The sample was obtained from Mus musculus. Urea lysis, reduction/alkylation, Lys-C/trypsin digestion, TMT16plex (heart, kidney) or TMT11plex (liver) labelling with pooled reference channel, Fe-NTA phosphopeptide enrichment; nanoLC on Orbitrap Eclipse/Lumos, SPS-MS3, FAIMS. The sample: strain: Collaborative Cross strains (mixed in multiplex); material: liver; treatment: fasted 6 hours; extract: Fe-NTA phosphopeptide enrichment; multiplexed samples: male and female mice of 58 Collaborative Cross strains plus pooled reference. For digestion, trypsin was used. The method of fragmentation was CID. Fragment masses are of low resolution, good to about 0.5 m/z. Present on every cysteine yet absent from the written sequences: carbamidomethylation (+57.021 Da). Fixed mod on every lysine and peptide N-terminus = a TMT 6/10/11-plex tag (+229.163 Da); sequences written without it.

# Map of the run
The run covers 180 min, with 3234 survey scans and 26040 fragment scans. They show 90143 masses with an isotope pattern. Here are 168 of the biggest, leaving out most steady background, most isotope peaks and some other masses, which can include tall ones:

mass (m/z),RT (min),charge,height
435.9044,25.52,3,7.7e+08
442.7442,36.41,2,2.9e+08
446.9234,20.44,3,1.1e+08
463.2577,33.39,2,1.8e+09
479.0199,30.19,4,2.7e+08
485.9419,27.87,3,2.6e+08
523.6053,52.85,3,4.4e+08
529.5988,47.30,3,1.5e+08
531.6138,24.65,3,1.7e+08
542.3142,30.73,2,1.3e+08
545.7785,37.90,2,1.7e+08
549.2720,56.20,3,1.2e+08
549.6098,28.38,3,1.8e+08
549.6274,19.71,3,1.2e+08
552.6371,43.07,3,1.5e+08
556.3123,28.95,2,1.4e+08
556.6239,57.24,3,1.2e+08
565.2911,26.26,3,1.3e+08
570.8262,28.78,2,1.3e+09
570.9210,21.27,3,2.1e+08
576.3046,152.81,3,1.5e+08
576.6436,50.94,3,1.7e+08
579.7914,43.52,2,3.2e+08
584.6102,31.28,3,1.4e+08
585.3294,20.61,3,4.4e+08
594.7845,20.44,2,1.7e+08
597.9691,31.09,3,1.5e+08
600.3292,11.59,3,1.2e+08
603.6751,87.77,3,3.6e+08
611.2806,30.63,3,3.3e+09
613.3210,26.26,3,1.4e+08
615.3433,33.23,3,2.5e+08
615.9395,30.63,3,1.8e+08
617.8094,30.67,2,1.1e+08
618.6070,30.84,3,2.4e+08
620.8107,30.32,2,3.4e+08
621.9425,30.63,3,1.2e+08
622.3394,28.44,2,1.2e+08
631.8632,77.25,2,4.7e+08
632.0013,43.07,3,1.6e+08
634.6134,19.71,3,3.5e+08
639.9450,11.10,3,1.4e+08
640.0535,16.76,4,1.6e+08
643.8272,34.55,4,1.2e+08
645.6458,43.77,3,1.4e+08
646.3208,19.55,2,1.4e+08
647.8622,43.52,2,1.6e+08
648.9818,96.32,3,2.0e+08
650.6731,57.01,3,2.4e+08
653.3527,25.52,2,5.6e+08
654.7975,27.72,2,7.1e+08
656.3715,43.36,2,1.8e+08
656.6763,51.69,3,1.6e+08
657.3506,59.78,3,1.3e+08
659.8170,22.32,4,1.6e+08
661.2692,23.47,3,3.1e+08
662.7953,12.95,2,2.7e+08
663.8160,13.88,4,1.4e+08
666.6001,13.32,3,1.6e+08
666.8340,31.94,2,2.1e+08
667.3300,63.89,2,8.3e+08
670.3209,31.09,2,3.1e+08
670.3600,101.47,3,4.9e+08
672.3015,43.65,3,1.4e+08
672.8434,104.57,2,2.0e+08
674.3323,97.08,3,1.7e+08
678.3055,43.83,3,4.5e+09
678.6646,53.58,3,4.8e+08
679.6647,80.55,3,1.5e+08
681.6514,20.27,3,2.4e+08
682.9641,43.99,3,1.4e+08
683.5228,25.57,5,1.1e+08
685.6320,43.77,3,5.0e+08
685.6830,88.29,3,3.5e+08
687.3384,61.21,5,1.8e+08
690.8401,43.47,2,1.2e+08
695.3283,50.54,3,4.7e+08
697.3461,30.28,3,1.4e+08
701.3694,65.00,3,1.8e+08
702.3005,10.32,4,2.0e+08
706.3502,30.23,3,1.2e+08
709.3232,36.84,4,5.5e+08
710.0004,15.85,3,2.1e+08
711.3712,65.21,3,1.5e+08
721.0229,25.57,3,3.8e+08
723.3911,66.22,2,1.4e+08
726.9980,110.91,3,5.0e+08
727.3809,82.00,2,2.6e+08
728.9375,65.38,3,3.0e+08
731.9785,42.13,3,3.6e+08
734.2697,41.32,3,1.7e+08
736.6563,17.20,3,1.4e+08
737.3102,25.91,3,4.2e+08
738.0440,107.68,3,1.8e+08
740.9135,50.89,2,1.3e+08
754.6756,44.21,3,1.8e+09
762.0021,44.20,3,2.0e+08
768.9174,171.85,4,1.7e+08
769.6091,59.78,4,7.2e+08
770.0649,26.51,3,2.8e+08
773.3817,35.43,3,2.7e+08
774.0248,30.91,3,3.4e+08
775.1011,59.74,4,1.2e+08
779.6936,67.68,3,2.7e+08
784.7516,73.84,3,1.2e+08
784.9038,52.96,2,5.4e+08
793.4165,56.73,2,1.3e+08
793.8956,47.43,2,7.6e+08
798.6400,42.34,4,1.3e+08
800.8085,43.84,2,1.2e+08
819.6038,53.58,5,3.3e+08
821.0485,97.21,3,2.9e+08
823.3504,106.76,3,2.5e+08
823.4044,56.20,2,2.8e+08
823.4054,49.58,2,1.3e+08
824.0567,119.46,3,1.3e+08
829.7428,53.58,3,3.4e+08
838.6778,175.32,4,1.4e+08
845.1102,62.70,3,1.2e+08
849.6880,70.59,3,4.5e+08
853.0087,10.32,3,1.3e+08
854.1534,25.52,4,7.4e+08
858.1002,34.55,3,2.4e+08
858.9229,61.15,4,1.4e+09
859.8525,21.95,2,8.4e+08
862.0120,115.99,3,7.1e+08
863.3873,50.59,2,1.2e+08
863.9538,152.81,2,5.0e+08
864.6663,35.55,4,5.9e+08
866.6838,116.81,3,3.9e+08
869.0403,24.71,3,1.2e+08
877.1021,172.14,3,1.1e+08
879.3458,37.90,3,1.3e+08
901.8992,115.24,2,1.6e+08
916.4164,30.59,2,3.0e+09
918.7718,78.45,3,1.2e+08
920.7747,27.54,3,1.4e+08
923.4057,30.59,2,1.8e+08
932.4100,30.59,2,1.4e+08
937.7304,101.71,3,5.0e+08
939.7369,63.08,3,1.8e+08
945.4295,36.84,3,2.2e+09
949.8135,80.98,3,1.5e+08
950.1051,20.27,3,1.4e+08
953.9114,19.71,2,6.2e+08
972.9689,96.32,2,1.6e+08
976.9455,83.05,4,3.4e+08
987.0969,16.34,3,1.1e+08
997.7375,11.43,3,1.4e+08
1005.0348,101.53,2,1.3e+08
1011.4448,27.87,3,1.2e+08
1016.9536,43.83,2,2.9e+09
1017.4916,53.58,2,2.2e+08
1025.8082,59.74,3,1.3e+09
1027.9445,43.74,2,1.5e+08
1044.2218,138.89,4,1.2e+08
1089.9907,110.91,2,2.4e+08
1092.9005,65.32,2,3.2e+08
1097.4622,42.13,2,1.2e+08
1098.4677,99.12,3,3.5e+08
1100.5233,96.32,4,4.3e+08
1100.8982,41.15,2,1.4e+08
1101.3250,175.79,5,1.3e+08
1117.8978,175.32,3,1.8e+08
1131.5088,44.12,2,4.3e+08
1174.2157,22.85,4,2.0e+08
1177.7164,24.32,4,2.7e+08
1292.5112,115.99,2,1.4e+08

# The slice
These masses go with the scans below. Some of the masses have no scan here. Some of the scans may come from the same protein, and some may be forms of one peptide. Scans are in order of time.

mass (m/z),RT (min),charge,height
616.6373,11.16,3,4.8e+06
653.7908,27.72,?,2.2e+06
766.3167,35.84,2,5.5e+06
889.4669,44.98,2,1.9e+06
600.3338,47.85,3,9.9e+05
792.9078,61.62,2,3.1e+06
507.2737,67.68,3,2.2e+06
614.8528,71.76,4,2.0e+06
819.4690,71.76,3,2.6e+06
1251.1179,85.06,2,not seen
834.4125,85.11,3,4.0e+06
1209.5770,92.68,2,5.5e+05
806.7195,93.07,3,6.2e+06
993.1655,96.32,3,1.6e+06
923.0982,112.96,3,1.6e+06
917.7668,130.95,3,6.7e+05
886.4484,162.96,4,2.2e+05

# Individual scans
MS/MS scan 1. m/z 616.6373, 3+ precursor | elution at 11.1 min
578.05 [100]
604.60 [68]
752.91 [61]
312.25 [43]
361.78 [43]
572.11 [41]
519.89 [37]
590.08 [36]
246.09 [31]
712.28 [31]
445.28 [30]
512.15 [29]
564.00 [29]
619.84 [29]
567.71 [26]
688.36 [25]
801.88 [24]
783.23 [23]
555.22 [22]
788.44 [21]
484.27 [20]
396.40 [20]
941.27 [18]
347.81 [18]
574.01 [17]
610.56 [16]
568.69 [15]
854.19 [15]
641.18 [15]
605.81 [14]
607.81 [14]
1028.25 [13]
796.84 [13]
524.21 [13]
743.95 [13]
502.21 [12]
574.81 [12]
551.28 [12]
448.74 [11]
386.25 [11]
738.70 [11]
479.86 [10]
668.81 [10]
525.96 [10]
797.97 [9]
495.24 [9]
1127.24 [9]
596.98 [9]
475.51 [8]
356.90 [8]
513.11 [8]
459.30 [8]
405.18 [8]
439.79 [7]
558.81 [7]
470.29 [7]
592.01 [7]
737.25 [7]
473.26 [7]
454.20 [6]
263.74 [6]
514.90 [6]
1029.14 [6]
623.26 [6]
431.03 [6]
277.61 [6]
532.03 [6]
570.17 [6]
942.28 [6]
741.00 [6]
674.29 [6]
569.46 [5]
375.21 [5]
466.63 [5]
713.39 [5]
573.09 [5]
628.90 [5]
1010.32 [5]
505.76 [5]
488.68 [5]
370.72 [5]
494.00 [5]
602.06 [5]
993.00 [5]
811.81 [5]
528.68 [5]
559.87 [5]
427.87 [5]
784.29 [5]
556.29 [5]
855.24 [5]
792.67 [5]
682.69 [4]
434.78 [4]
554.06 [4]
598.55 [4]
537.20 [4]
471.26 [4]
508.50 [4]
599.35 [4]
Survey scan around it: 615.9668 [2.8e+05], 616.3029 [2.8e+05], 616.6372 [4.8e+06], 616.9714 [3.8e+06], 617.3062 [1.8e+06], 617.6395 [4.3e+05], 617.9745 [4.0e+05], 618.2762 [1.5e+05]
Proposed peptides: {"RPAS[Phospho]VSSAAAEHEAR": 0.99}
From: Interferon regulatory factor 2-binding protein 2 (Irf2bp2, E9Q1P8)
Matched peaks:
| m/z | ion |
|---|---|
| 246.09 | y2 |
| 375.21 | y3 |
| 512.15 | y4 |
| 641.18 | y5 |
| 712.28 | y6 |
| 783.23 | y7 |
| 854.19 | y8 |
| 941.27 | y9 |
| 1028.25 | y10 |
| 386.25 | b1 |
| 277.61 | b3++ |
| 604.60 | b10++ |
| 668.81 | b11++ |
| 737.25 | b12++ |
| 801.88 | b13++ |
| 682.69 | y14-H3PO4++ |
| 537.20 | b3-NH3 |
| 312.25 | b4-H3PO4++ |
| 361.78 | b5-H3PO4++ |
| 405.18 | b6-H3PO4++ |
| 448.74 | b7-H3PO4++ |
| 484.27 | b8-H3PO4++ |
| 524.21 | b8-H2O++ |
| 519.89 | b9-H3PO4++ |
| 619.84 | b11-H3PO4++ |
| 688.36 | b12-H3PO4++ |
| 752.91 | b13-H3PO4++ |
| 788.44 | b14-H3PO4++ |
| 555.22 | b10-H3PO4++ or y11-H2O++ |
| 610.56 | precursor-H2O+++ |
| 513.11 | y4 isotope |
| 713.39 | y6 isotope |
| 784.29 | y7 isotope |
| 855.24 | y8 isotope |
| 942.28 | y9 isotope |
| 1029.14 | y10 isotope |

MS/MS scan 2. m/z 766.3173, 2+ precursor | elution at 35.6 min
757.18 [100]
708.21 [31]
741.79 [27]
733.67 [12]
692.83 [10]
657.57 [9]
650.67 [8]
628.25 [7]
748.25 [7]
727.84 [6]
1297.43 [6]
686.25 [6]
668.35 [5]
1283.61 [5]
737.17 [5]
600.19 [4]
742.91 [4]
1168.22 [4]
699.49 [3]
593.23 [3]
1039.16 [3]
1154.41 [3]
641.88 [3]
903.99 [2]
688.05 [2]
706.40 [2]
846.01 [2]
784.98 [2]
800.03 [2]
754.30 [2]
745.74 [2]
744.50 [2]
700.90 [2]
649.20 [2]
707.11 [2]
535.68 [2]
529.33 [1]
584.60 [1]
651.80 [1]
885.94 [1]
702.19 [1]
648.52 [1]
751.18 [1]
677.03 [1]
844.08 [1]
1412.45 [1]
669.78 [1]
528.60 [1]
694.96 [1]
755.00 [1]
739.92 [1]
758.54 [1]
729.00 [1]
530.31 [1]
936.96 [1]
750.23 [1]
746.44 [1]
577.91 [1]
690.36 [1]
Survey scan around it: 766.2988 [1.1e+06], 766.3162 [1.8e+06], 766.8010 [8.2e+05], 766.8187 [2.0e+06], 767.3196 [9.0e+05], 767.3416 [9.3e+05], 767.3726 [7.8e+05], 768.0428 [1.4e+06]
Proposed peptides: {"GELVS[Phospho]DEEEDT": 0.99}
From: TBC1 domain family member 2B (Tbc1d2b, Q3U0J8)
Matched peaks:
| m/z | ion |
|---|---|
| 737.17 | y6 |
| 903.99 | y7 |
| 628.25 | b4 |
| 1039.16 | b7 |
| 1168.22 | b8 |
| 1297.43 | b9 |
| 600.19 | a4 |
| 757.18 | precursor-H2O++ |

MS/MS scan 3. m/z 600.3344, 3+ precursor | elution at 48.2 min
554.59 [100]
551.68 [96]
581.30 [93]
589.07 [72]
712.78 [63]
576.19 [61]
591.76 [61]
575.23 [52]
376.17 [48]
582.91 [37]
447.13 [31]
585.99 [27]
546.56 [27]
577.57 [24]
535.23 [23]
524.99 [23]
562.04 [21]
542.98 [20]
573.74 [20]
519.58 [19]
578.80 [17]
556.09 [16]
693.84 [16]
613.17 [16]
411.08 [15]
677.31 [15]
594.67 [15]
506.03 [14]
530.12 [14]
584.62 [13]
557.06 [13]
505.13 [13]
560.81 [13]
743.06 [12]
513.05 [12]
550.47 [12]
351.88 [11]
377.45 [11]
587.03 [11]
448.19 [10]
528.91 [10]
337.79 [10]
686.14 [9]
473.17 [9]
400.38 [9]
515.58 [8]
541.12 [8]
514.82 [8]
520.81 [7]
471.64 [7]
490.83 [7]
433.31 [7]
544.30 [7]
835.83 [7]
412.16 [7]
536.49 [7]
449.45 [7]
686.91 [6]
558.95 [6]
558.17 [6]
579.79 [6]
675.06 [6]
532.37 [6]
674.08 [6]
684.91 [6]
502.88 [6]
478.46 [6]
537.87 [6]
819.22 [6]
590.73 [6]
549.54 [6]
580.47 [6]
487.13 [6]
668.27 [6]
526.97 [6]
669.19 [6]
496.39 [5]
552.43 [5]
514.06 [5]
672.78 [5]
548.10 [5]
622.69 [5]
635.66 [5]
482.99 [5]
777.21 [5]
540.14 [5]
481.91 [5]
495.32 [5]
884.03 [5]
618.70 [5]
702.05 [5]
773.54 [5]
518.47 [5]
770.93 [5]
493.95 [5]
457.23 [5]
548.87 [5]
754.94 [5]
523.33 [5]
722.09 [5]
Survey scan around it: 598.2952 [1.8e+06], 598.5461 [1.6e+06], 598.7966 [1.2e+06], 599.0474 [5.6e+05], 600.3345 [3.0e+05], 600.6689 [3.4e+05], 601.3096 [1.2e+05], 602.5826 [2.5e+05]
Proposed peptides: {"TPPPPPQT[Phospho]VQAK": 0.50, "T[Phospho]PPPPPQTVQAK": 0.40}
These differ only in where the modification sits.
From: Adenomatous polyposis coli protein (Apc, Q61315)
Matched peaks, taking the likeliest candidate:
| m/z | ion |
|---|---|
| 376.17 | y1 |
| 447.13 | y2 |
| 575.23 | y3 |
| 337.79 | y4++ |
| 712.78 | b11++ |
| 589.07 | y8++ or y9-H3PO4++ |
| 686.14 | y10++ or y11-H3PO4++ |
| 448.19 | y2 isotope |

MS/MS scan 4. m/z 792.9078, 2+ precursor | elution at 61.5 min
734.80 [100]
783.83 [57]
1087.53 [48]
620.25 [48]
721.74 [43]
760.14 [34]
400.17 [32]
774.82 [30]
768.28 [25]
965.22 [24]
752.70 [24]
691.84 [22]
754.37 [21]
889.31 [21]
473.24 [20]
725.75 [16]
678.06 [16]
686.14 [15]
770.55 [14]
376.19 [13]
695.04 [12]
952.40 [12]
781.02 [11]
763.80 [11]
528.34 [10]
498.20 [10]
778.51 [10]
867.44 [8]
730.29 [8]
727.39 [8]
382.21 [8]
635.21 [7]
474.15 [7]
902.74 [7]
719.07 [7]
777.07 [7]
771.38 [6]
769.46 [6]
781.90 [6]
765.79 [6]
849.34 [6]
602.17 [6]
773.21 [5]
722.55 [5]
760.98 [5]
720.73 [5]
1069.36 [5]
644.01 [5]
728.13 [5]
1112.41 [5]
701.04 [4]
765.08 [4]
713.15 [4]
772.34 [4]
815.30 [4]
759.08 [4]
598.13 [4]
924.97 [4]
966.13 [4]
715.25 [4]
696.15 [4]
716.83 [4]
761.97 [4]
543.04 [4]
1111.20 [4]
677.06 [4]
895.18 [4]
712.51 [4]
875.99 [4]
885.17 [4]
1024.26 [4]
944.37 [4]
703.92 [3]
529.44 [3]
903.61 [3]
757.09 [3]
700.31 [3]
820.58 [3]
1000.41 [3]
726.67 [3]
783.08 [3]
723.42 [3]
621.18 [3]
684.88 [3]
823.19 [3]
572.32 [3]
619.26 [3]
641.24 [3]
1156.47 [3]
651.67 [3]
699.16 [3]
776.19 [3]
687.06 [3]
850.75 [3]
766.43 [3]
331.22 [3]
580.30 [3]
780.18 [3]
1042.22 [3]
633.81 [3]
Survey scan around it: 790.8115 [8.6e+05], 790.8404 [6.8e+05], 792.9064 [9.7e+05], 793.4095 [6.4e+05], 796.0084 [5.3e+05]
Proposed peptides: {"TS[Phospho]PTPGDFPK": 0.98}
From: TBC1 domain family member 2B (Tbc1d2b, Q3U0J8)
Matched peaks:
| m/z | ion |
|---|---|
| 376.19 | y1 |
| 473.24 | y2 |
| 620.25 | y3 |
| 889.31 | y6 |
| 1087.53 | y8 |
| 498.20 | b2 |
| 965.22 | b7 |
| 1112.41 | b8 |
| 1156.47 | y9-H3PO4 |
| 400.17 | b2-H3PO4 |
| 678.06 | b4-H2O |
| 867.44 | b7-H3PO4 |
| 783.83 | precursor-H2O++ |
| 474.15 | y2 isotope |
| 621.18 | y3 isotope |
| 966.13 | b7 isotope |

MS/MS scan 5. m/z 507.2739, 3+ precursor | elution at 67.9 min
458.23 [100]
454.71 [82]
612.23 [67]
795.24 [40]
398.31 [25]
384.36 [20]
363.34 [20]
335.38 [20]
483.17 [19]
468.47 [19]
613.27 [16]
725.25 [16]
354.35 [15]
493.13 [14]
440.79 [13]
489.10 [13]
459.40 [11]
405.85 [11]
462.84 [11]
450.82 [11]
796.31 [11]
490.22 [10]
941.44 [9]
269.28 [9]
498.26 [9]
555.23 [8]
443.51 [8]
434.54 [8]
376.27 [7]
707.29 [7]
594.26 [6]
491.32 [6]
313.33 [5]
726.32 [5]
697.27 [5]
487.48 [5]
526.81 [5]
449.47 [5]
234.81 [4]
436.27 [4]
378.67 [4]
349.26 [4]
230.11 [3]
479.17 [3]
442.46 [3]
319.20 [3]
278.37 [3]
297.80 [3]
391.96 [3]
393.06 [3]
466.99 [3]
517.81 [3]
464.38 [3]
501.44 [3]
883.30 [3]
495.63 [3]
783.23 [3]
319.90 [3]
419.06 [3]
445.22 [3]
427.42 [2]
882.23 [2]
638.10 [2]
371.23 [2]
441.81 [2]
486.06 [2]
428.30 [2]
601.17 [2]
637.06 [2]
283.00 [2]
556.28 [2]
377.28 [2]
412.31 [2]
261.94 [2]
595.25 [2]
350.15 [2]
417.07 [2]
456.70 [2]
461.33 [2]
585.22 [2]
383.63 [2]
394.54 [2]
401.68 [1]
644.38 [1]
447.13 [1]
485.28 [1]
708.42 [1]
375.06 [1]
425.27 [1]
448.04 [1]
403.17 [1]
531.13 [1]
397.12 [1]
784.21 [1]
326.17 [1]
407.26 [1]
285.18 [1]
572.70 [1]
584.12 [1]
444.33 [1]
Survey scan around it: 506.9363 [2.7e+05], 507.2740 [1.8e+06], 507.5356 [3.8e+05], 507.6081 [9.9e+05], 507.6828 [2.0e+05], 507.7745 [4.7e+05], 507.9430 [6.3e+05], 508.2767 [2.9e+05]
Proposed peptides: {"S[Phospho]TSPIIGSPPVR": 0.55, "STS[Phospho]PIIGSPPVR": 0.30, "ST[Phospho]SPIIGSPPVR": 0.10}
These differ only in where the modification sits.
From: Protein PAT1 homolog 1 (Patl1, Q3TC46)
Matched peaks, taking the likeliest candidate:
| m/z | ion |
|---|---|
| 371.23 | y3 |
| 555.23 | y5 |
| 612.23 | y6 |
| 725.25 | y7 |
| 363.34 | y7++ |
| 468.47 | y9++ |
| 498.26 | b2 |
| 795.24 | b5 |
| 398.31 | b5++ |
| 454.71 | b6++ |
| 483.17 | b7++ |
| 697.27 | b5-H3PO4 |
| 405.85 | b6-H3PO4++ |
| 556.28 | y5 isotope |
| 613.27 | y6 isotope |
| 726.32 | y7 isotope |
| 796.31 | b5 isotope |

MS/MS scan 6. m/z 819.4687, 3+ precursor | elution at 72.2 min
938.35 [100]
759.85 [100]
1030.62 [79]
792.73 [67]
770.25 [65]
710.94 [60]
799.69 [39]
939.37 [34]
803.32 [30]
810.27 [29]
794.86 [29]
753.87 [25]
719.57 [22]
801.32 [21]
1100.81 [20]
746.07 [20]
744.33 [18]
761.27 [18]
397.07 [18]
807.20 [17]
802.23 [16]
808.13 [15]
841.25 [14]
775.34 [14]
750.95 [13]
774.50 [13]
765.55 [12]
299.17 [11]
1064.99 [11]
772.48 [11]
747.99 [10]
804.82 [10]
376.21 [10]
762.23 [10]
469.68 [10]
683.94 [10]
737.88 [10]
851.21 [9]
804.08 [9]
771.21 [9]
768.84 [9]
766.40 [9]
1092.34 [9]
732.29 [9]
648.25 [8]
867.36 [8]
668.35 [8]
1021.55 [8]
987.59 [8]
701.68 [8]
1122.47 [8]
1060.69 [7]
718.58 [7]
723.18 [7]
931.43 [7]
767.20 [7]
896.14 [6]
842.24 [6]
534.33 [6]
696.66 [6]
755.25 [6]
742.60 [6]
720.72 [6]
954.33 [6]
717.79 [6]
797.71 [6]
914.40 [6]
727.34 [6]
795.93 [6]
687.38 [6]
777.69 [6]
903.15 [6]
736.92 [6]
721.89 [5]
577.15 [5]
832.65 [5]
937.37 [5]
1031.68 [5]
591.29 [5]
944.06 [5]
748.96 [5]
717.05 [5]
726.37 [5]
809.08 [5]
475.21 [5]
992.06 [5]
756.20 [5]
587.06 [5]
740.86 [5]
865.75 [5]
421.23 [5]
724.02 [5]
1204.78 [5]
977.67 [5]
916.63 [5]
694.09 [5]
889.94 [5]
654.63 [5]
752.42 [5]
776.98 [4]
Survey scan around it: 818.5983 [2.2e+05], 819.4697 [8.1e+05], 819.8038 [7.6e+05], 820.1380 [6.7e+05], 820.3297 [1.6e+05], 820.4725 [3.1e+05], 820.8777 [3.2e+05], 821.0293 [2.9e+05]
Proposed peptides: {"S[Phospho]PTGAQPAAAKPPPLSAK": 0.98}
From: Interferon regulatory factor 2-binding protein 2 (Irf2bp2, E9Q1P8)
Matched peaks:
| m/z | ion |
|---|---|
| 376.21 | y1 |
| 534.33 | y3 |
| 744.33 | y5 |
| 841.25 | y6 |
| 938.35 | y7 |
| 469.68 | y7++ |
| 648.25 | y8++ |
| 683.94 | y9++ |
| 719.57 | y10++ |
| 803.32 | y12++ |
| 867.36 | y13++ |
| 1030.62 | y17++ |
| 397.07 | b1 |
| 723.18 | b5 |
| 851.21 | b6 |
| 759.85 | b11++ |
| 726.37 | y5-H2O |
| 577.15 | b3-H2O |
| 710.94 | b11-H3PO4++ |
| 750.95 | b11-H2O++ |
| 992.06 | b17-H3PO4++ |
| 799.69 | b12-H2O++ or b12-NH3++ |
| 842.24 | y6 isotope |
| 939.37 | y7 isotope |

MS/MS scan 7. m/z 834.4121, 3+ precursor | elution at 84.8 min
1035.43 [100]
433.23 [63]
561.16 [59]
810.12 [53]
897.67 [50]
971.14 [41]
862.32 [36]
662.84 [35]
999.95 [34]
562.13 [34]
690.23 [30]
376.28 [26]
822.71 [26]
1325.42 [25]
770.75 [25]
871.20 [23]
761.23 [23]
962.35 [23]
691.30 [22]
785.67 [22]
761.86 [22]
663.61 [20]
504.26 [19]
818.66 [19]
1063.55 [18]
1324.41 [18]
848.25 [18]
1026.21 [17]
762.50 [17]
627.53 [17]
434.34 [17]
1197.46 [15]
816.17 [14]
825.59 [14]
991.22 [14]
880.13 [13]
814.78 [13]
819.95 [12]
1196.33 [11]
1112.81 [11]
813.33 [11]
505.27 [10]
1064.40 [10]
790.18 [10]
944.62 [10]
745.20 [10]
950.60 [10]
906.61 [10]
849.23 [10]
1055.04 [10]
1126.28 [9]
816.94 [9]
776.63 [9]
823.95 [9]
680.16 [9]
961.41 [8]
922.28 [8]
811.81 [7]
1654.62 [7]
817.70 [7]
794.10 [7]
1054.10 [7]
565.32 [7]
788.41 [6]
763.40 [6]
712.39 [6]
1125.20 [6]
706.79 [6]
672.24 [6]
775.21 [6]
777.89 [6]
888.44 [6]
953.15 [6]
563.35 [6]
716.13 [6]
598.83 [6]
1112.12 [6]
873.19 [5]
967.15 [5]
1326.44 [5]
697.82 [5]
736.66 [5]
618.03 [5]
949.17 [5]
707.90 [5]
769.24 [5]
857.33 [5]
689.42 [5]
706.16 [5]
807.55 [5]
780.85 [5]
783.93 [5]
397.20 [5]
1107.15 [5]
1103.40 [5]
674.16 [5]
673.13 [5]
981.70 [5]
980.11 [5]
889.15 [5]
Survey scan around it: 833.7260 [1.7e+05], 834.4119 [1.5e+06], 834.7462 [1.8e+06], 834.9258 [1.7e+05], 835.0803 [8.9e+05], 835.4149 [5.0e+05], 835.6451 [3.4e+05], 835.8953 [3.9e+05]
Proposed peptides: {"S[Phospho]PADSLSSAAGASELSAEGAGK": 0.90}
From: Interferon regulatory factor 2-binding protein 2 (Irf2bp2, E9Q1P8)
Matched peaks:
| m/z | ion |
|---|---|
| 376.28 | y1 |
| 433.23 | y2 |
| 504.26 | y3 |
| 561.16 | y4 |
| 690.23 | y5 |
| 761.23 | y6 |
| 848.25 | y7 |
| 961.41 | y8 |
| 397.20 | b1 |
| 565.32 | b3 |
| 680.16 | b4 |
| 1196.33 | b10 |
| 627.53 | b11++ |
| 1324.41 | b12 |
| 662.84 | b12++ |
| 706.16 | b13++ |
| 770.75 | b14++ |
| 871.20 | b16++ |
| 906.61 | b17++ |
| 971.14 | b18++ |
| 1035.43 | b20++ |
| 1063.55 | b21++ |
| 672.24 | y5-H2O |
| 761.86 | b14-H2O++ |
| 857.33 | b17-H3PO4++ |
| 897.67 | b17-H2O++ |
| 950.60 | b19-H3PO4++ |
| 862.32 | b6-H2O or b16-H2O++ |
| 434.34 | y2 isotope |
| 849.23 | y7 isotope |

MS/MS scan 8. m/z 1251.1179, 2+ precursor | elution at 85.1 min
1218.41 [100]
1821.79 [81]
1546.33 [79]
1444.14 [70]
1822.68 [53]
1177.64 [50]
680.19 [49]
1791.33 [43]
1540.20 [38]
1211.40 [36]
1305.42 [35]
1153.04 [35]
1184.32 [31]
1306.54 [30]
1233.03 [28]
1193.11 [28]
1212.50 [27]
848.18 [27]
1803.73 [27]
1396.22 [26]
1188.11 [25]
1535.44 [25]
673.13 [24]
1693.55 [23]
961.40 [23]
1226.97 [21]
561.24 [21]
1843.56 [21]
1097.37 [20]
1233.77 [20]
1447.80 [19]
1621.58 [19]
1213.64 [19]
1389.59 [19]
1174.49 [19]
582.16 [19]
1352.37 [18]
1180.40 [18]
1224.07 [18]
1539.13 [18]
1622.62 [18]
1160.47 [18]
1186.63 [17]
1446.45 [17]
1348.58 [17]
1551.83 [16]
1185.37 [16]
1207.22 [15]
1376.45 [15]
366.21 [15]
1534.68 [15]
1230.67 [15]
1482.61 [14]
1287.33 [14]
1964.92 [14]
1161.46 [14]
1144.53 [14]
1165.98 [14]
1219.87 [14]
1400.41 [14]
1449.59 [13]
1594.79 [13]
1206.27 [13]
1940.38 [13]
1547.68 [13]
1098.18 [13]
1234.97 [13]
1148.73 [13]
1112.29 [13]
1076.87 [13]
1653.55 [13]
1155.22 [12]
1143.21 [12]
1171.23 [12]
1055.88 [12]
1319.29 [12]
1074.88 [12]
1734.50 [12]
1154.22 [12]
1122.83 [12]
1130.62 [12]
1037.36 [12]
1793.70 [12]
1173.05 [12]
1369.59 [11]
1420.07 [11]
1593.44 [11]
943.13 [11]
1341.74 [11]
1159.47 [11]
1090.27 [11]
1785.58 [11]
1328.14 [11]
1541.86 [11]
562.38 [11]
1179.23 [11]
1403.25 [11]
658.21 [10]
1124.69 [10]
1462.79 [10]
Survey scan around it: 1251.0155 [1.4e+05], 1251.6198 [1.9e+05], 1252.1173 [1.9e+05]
Same neutral mass as scan 7, at another charge and at about the same time. Shared peaks include that scan's b4, y4, y7 and y8.
Proposed peptides: {"S[Phospho]PADSLSSAAGASELSAEGAGK": 0.95}
From: Interferon regulatory factor 2-binding protein 2 (Irf2bp2, E9Q1P8)
Matched peaks:
| m/z | ion |
|---|---|
| 561.24 | y4 |
| 848.18 | y7 |
| 961.40 | y8 |
| 1090.27 | y9 |
| 1177.64 | y10 |
| 1305.42 | y12 |
| 1376.45 | y13 |
| 1447.80 | y14 |
| 1534.68 | y15 |
| 1621.58 | y16 |
| 1821.79 | y18 |
| 680.19 | b4 |
| 1653.55 | b15 |
| 1159.47 | y10-H2O |
| 1160.47 | y10-NH3 |
| 582.16 | b4-H3PO4 |
| 1793.70 | b17-H2O |
| 1097.37 | a9 |
| 1161.46 | y10-NH3 isotope |
| 1622.62 | y16 isotope |
| 1822.68 | y18 isotope |

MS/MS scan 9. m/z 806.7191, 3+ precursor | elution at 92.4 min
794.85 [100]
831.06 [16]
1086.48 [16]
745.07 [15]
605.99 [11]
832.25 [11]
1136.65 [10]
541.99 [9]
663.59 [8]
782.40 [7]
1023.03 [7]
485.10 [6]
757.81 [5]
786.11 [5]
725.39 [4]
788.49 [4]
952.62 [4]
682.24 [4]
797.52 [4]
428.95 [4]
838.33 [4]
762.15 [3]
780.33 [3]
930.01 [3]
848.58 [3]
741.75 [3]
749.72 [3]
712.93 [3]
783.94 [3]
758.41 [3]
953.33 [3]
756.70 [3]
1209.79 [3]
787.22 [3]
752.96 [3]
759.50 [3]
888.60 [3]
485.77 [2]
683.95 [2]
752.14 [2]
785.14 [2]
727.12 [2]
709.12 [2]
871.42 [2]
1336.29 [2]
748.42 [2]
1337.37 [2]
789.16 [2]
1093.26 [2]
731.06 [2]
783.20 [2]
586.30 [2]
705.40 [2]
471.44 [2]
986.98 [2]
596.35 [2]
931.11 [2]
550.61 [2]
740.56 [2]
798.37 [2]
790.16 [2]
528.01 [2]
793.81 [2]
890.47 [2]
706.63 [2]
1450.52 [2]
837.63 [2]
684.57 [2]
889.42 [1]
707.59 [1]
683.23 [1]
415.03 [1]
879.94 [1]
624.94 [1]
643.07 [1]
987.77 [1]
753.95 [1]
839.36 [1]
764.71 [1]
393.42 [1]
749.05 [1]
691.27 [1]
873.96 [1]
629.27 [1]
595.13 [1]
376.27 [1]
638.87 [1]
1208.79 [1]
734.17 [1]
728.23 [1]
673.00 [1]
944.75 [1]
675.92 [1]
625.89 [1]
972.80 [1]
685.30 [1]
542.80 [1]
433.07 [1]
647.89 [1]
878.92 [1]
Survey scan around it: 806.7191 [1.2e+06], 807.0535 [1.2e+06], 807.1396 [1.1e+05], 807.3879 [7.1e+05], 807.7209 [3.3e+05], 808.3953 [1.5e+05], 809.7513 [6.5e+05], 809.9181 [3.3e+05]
Proposed peptides: {"RAEAQALLQDYVSTQS[Phospho]AEE": 0.85, "RAEAQALLQDYVST[Phospho]QSAEE": 0.10}
These differ only in where the modification sits.
From: Alanyl-tRNA editing protein Aarsd1 (Aarsd1, Q3THG9)
Matched peaks, taking the likeliest candidate:
| m/z | ion |
|---|---|
| 831.06 | y7 |
| 428.95 | b6++ |
| 541.99 | b8++ |
| 605.99 | b9++ |
| 663.59 | b10++ |
| 745.07 | b11++ |
| 794.85 | b12++ |
| 888.60 | b14++ |
| 832.25 | y7 isotope |

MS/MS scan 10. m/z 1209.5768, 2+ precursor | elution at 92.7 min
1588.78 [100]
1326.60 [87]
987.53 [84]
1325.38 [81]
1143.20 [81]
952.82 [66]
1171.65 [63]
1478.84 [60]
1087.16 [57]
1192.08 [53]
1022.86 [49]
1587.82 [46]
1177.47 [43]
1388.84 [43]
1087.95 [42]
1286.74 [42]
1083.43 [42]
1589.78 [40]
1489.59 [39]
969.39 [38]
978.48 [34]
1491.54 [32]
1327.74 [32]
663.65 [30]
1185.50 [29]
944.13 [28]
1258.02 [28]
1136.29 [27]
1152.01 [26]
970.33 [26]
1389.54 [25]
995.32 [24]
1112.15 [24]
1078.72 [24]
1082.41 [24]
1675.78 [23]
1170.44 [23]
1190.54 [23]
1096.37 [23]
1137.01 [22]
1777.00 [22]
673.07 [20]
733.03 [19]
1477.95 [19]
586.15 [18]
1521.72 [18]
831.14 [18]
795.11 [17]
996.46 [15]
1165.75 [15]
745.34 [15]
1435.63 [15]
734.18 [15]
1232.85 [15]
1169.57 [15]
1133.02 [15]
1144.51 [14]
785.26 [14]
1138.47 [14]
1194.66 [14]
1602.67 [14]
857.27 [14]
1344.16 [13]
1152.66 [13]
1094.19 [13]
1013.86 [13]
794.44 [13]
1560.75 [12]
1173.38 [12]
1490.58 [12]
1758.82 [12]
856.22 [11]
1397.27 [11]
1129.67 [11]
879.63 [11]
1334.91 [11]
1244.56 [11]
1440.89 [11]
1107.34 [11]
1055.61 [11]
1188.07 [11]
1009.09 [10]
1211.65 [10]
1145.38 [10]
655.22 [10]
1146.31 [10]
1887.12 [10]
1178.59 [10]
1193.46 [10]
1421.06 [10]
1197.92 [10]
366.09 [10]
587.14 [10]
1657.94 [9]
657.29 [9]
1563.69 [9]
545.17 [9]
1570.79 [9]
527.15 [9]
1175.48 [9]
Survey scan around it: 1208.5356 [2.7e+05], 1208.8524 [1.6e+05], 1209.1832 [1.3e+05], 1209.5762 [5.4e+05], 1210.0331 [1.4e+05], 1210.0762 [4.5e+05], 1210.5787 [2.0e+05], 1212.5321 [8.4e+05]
Proposed peptides: {"RAEAQALLQDYVSTQS[Phospho]AEE": 0.85, "RAEAQALLQDYVST[Phospho]QSAEE": 0.10}
These differ only in where the modification sits.
From: Alanyl-tRNA editing protein Aarsd1 (Aarsd1, Q3THG9)
Matched peaks, taking the likeliest candidate:
| m/z | ion |
|---|---|
| 831.14 | y7 |
| 586.15 | b3 |
| 657.29 | b4 |
| 785.26 | b5 |
| 856.22 | b6 |
| 969.39 | b7 |
| 1082.41 | b8 |
| 1325.38 | b10 |
| 1587.82 | b12 |
| 545.17 | y5-H3PO4 |
| 733.03 | y7-H3PO4 |
| 995.32 | y9-H3PO4 |
| 1193.46 | b9-NH3 |
| 1570.79 | b12-NH3 |
| 1758.82 | b14-NH3 |
| 1022.86 | b17-H3PO4++ |
| 1087.16 | b18-H3PO4++ |
| 970.33 | b7 isotope |
| 996.46 | y9-H3PO4 isotope |

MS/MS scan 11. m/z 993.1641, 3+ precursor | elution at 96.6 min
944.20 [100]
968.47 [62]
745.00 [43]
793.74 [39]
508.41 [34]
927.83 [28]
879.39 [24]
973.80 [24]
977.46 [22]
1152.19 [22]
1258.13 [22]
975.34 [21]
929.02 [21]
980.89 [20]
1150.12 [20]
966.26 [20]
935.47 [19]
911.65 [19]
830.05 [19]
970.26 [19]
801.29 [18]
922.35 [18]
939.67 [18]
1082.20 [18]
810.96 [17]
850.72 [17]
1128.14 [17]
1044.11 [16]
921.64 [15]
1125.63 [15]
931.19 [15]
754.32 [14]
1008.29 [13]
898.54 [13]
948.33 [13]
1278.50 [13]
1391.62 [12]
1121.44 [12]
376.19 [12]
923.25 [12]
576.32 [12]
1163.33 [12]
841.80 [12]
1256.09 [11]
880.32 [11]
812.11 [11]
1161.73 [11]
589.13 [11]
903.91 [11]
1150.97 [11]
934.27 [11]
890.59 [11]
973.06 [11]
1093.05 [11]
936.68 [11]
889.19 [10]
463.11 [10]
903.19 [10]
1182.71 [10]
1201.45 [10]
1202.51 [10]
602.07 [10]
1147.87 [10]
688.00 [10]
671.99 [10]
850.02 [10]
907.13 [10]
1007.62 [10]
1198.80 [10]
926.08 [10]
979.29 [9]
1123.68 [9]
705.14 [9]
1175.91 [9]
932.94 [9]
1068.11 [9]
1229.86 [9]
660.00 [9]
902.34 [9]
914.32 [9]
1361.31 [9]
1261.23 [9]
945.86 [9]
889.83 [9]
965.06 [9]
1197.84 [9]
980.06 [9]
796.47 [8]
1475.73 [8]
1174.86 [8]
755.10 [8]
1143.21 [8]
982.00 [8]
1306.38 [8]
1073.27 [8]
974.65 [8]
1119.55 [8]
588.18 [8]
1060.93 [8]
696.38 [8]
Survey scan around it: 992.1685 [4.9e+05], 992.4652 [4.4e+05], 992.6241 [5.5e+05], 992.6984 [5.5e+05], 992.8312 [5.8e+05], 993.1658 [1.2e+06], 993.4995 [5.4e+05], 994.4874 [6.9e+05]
Proposed peptides: {"AIEKDS[Phospho]CEDIGVEEASELSK as its M+1 isotope": 0.98}
From: Adenylate cyclase type 9 (Adcy9, P51830)
Matched peaks:
| m/z | ion |
|---|---|
| 376.19 | y1 |
| 463.11 | y2 |
| 576.32 | y3 |
| 1121.44 | y8 |
| 508.41 | b5++ |
| 1182.71 | b6 |
| 671.99 | b7++ |
| 793.74 | b9++ |
| 850.72 | b10++ |
| 1093.05 | b15++ |
| 745.00 | b9-H3PO4++ |
| 830.05 | b11-H3PO4++ |
| 944.20 | b13-H3PO4++ |
| 1044.11 | b15-H3PO4++ |
| 1152.19 | b17-H3PO4++ |

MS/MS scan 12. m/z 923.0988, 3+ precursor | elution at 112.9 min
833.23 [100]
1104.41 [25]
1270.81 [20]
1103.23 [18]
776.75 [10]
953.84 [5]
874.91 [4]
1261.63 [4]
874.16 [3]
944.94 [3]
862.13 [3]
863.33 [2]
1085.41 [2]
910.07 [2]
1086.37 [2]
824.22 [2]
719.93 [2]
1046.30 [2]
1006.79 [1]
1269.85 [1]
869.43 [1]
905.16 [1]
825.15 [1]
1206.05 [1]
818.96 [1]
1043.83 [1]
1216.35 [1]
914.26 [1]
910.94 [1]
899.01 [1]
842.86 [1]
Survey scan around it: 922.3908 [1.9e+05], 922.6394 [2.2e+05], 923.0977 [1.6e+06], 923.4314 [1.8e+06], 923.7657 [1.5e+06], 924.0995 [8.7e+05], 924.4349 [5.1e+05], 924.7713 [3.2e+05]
Proposed peptides: {"M[Oxidation]LSHDPDPNGELLPGS[Phospho]PTPEEPI": 0.50, "M[Oxidation]LSHDPDPNGELLPGSPT[Phospho]PEEPI": 0.40}
These differ only in where the modification sits.
From: Monocarboxylate transporter 8 (Slc16a2, O70324)
Matched peaks, taking the likeliest candidate:
| m/z | ion |
|---|---|
| 1103.23 | y10 |
| 776.75 | b12++ |
| 833.23 | b13++ |
| 944.94 | b16-H3PO4++ |

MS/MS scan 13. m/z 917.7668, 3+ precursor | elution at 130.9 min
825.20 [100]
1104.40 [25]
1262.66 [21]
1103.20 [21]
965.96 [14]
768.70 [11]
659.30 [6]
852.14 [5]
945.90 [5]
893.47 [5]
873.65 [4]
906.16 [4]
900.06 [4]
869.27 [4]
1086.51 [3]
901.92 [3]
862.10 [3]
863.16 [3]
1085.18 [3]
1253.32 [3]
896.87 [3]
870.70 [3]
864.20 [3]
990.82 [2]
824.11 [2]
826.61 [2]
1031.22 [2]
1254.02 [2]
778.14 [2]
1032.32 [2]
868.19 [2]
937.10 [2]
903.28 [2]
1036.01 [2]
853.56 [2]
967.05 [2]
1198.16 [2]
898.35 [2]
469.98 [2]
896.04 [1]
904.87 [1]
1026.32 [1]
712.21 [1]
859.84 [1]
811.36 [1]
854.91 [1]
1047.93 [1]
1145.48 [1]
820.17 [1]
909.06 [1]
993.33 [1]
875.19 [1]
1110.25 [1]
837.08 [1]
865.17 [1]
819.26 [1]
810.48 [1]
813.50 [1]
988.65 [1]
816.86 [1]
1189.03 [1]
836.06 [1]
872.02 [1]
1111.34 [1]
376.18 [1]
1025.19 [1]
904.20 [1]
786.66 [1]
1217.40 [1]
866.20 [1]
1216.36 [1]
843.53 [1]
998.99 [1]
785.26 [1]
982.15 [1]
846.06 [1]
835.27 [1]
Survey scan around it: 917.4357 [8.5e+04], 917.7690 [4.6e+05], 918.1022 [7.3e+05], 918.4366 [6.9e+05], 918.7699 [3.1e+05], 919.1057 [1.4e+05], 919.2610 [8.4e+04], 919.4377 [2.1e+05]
Proposed peptides: {"MLSHDPDPNGELLPGSPT[Phospho]PEEPI": 0.50, "MLSHDPDPNGELLPGS[Phospho]PTPEEPI": 0.40}
These differ only in where the modification sits.
From: Monocarboxylate transporter 8 (Slc16a2, O70324)
Matched peaks, taking the likeliest candidate:
| m/z | ion |
|---|---|
| 1103.20 | y10 |
| 768.70 | b12++ |
| 825.20 | b13++ |
| 873.65 | b14++ |
| 901.92 | b15++ |
| 1104.40 | b8-H2O |

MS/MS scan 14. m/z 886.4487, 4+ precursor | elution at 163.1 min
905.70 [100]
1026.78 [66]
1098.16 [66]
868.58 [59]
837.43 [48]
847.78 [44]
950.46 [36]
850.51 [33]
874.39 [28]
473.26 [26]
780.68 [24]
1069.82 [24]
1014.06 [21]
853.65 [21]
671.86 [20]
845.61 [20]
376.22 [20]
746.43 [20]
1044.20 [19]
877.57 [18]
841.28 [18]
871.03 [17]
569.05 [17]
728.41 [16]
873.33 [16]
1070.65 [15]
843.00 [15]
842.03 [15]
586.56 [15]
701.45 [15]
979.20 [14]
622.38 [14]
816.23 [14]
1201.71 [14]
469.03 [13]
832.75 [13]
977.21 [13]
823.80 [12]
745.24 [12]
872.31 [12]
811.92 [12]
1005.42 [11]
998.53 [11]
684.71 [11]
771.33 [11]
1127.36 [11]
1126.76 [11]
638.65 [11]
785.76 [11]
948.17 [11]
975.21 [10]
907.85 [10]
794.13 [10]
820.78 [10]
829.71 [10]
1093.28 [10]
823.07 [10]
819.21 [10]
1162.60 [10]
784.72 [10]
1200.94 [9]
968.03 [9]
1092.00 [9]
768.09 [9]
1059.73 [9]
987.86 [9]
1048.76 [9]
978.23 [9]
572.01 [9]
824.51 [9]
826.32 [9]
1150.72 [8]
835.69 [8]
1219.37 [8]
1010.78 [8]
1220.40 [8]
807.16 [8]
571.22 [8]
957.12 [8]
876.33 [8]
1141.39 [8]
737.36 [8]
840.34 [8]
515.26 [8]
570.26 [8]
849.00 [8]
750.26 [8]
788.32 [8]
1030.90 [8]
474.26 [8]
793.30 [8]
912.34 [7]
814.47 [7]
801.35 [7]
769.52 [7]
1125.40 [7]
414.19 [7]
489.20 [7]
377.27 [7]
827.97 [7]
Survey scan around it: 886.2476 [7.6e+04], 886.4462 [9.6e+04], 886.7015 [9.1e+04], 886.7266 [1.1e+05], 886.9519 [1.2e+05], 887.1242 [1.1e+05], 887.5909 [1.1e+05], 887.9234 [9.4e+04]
Proposed peptides: {"TT[Phospho]PPEAAQNGQSPMAALILVADNAGGSHASK": 0.75, "T[Phospho]TPPEAAQNGQSPMAALILVADNAGGSHASK": 0.20}
These differ only in where the modification sits.
From: Interferon regulatory factor 2-binding protein 2 (Irf2bp2, E9Q1P8)
Matched peaks, taking the likeliest candidate:
| m/z | ion |
|---|---|
| 376.22 | y1 |
| 872.31 | y7 |
| 1026.78 | y19++ |
| 1162.60 | y22++ |
| 1150.72 | b20++ |
| 414.19 | b2-H3PO4 |
| 737.36 | b5-H3PO4 |
| 377.27 | y1 isotope |

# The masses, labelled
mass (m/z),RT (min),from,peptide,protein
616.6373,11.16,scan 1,RPAS[Phospho]VSSAAAEHEAR,Irf2bp2
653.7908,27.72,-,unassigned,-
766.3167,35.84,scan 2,GELVS[Phospho]DEEEDT,Tbc1d2b
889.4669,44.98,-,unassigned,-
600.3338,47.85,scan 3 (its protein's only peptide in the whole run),TPPPPPQT[Phospho]VQAK (site uncertain),Apc (rests on one peptide)
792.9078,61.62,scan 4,TS[Phospho]PTPGDFPK,Tbc1d2b
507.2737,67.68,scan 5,S[Phospho]TSPIIGSPPVR (site uncertain),Patl1
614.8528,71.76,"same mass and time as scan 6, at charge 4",S[Phospho]PTGAQPAAAKPPPLSAK,Irf2bp2
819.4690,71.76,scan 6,S[Phospho]PTGAQPAAAKPPPLSAK,Irf2bp2
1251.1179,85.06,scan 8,S[Phospho]PADSLSSAAGASELSAEGAGK,Irf2bp2
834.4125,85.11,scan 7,S[Phospho]PADSLSSAAGASELSAEGAGK,Irf2bp2
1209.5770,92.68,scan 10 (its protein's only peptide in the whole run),RAEAQALLQDYVSTQS[Phospho]AEE (site uncertain),Aarsd1 (rests on one peptide)
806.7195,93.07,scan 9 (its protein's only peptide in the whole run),RAEAQALLQDYVSTQS[Phospho]AEE (site uncertain),Aarsd1 (rests on one peptide)
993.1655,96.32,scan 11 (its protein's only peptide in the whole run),AIEKDS[Phospho]CEDIGVEEASELSK as its M+1 isotope,Adcy9 (rests on one peptide)
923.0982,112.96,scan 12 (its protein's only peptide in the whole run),M[Oxidation]LSHDPDPNGELLPGS[Phospho]PTPEEPI (site uncertain),Slc16a2 (rests on one peptide)
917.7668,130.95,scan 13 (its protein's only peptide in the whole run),MLSHDPDPNGELLPGSPT[Phospho]PEEPI (site uncertain),Slc16a2 (rests on one peptide)
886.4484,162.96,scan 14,TT[Phospho]PPEAAQNGQSPMAALILVADNAGGSHASK (site uncertain),Irf2bp2

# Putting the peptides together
- Scans 1, 6, 7, 8 and 14: 4 peptides of Interferon regulatory factor 2-binding protein 2 (Irf2bp2, E9Q1P8). These scans cover residues 71-88, 223-237, 250-271 and 395-425 of its 570 residues.
- Scans 2 and 4: 2 peptides of TBC1 domain family member 2B (Tbc1d2b, Q3U0J8). These scans cover residues 154-163 and 955-965 of its 965 residues.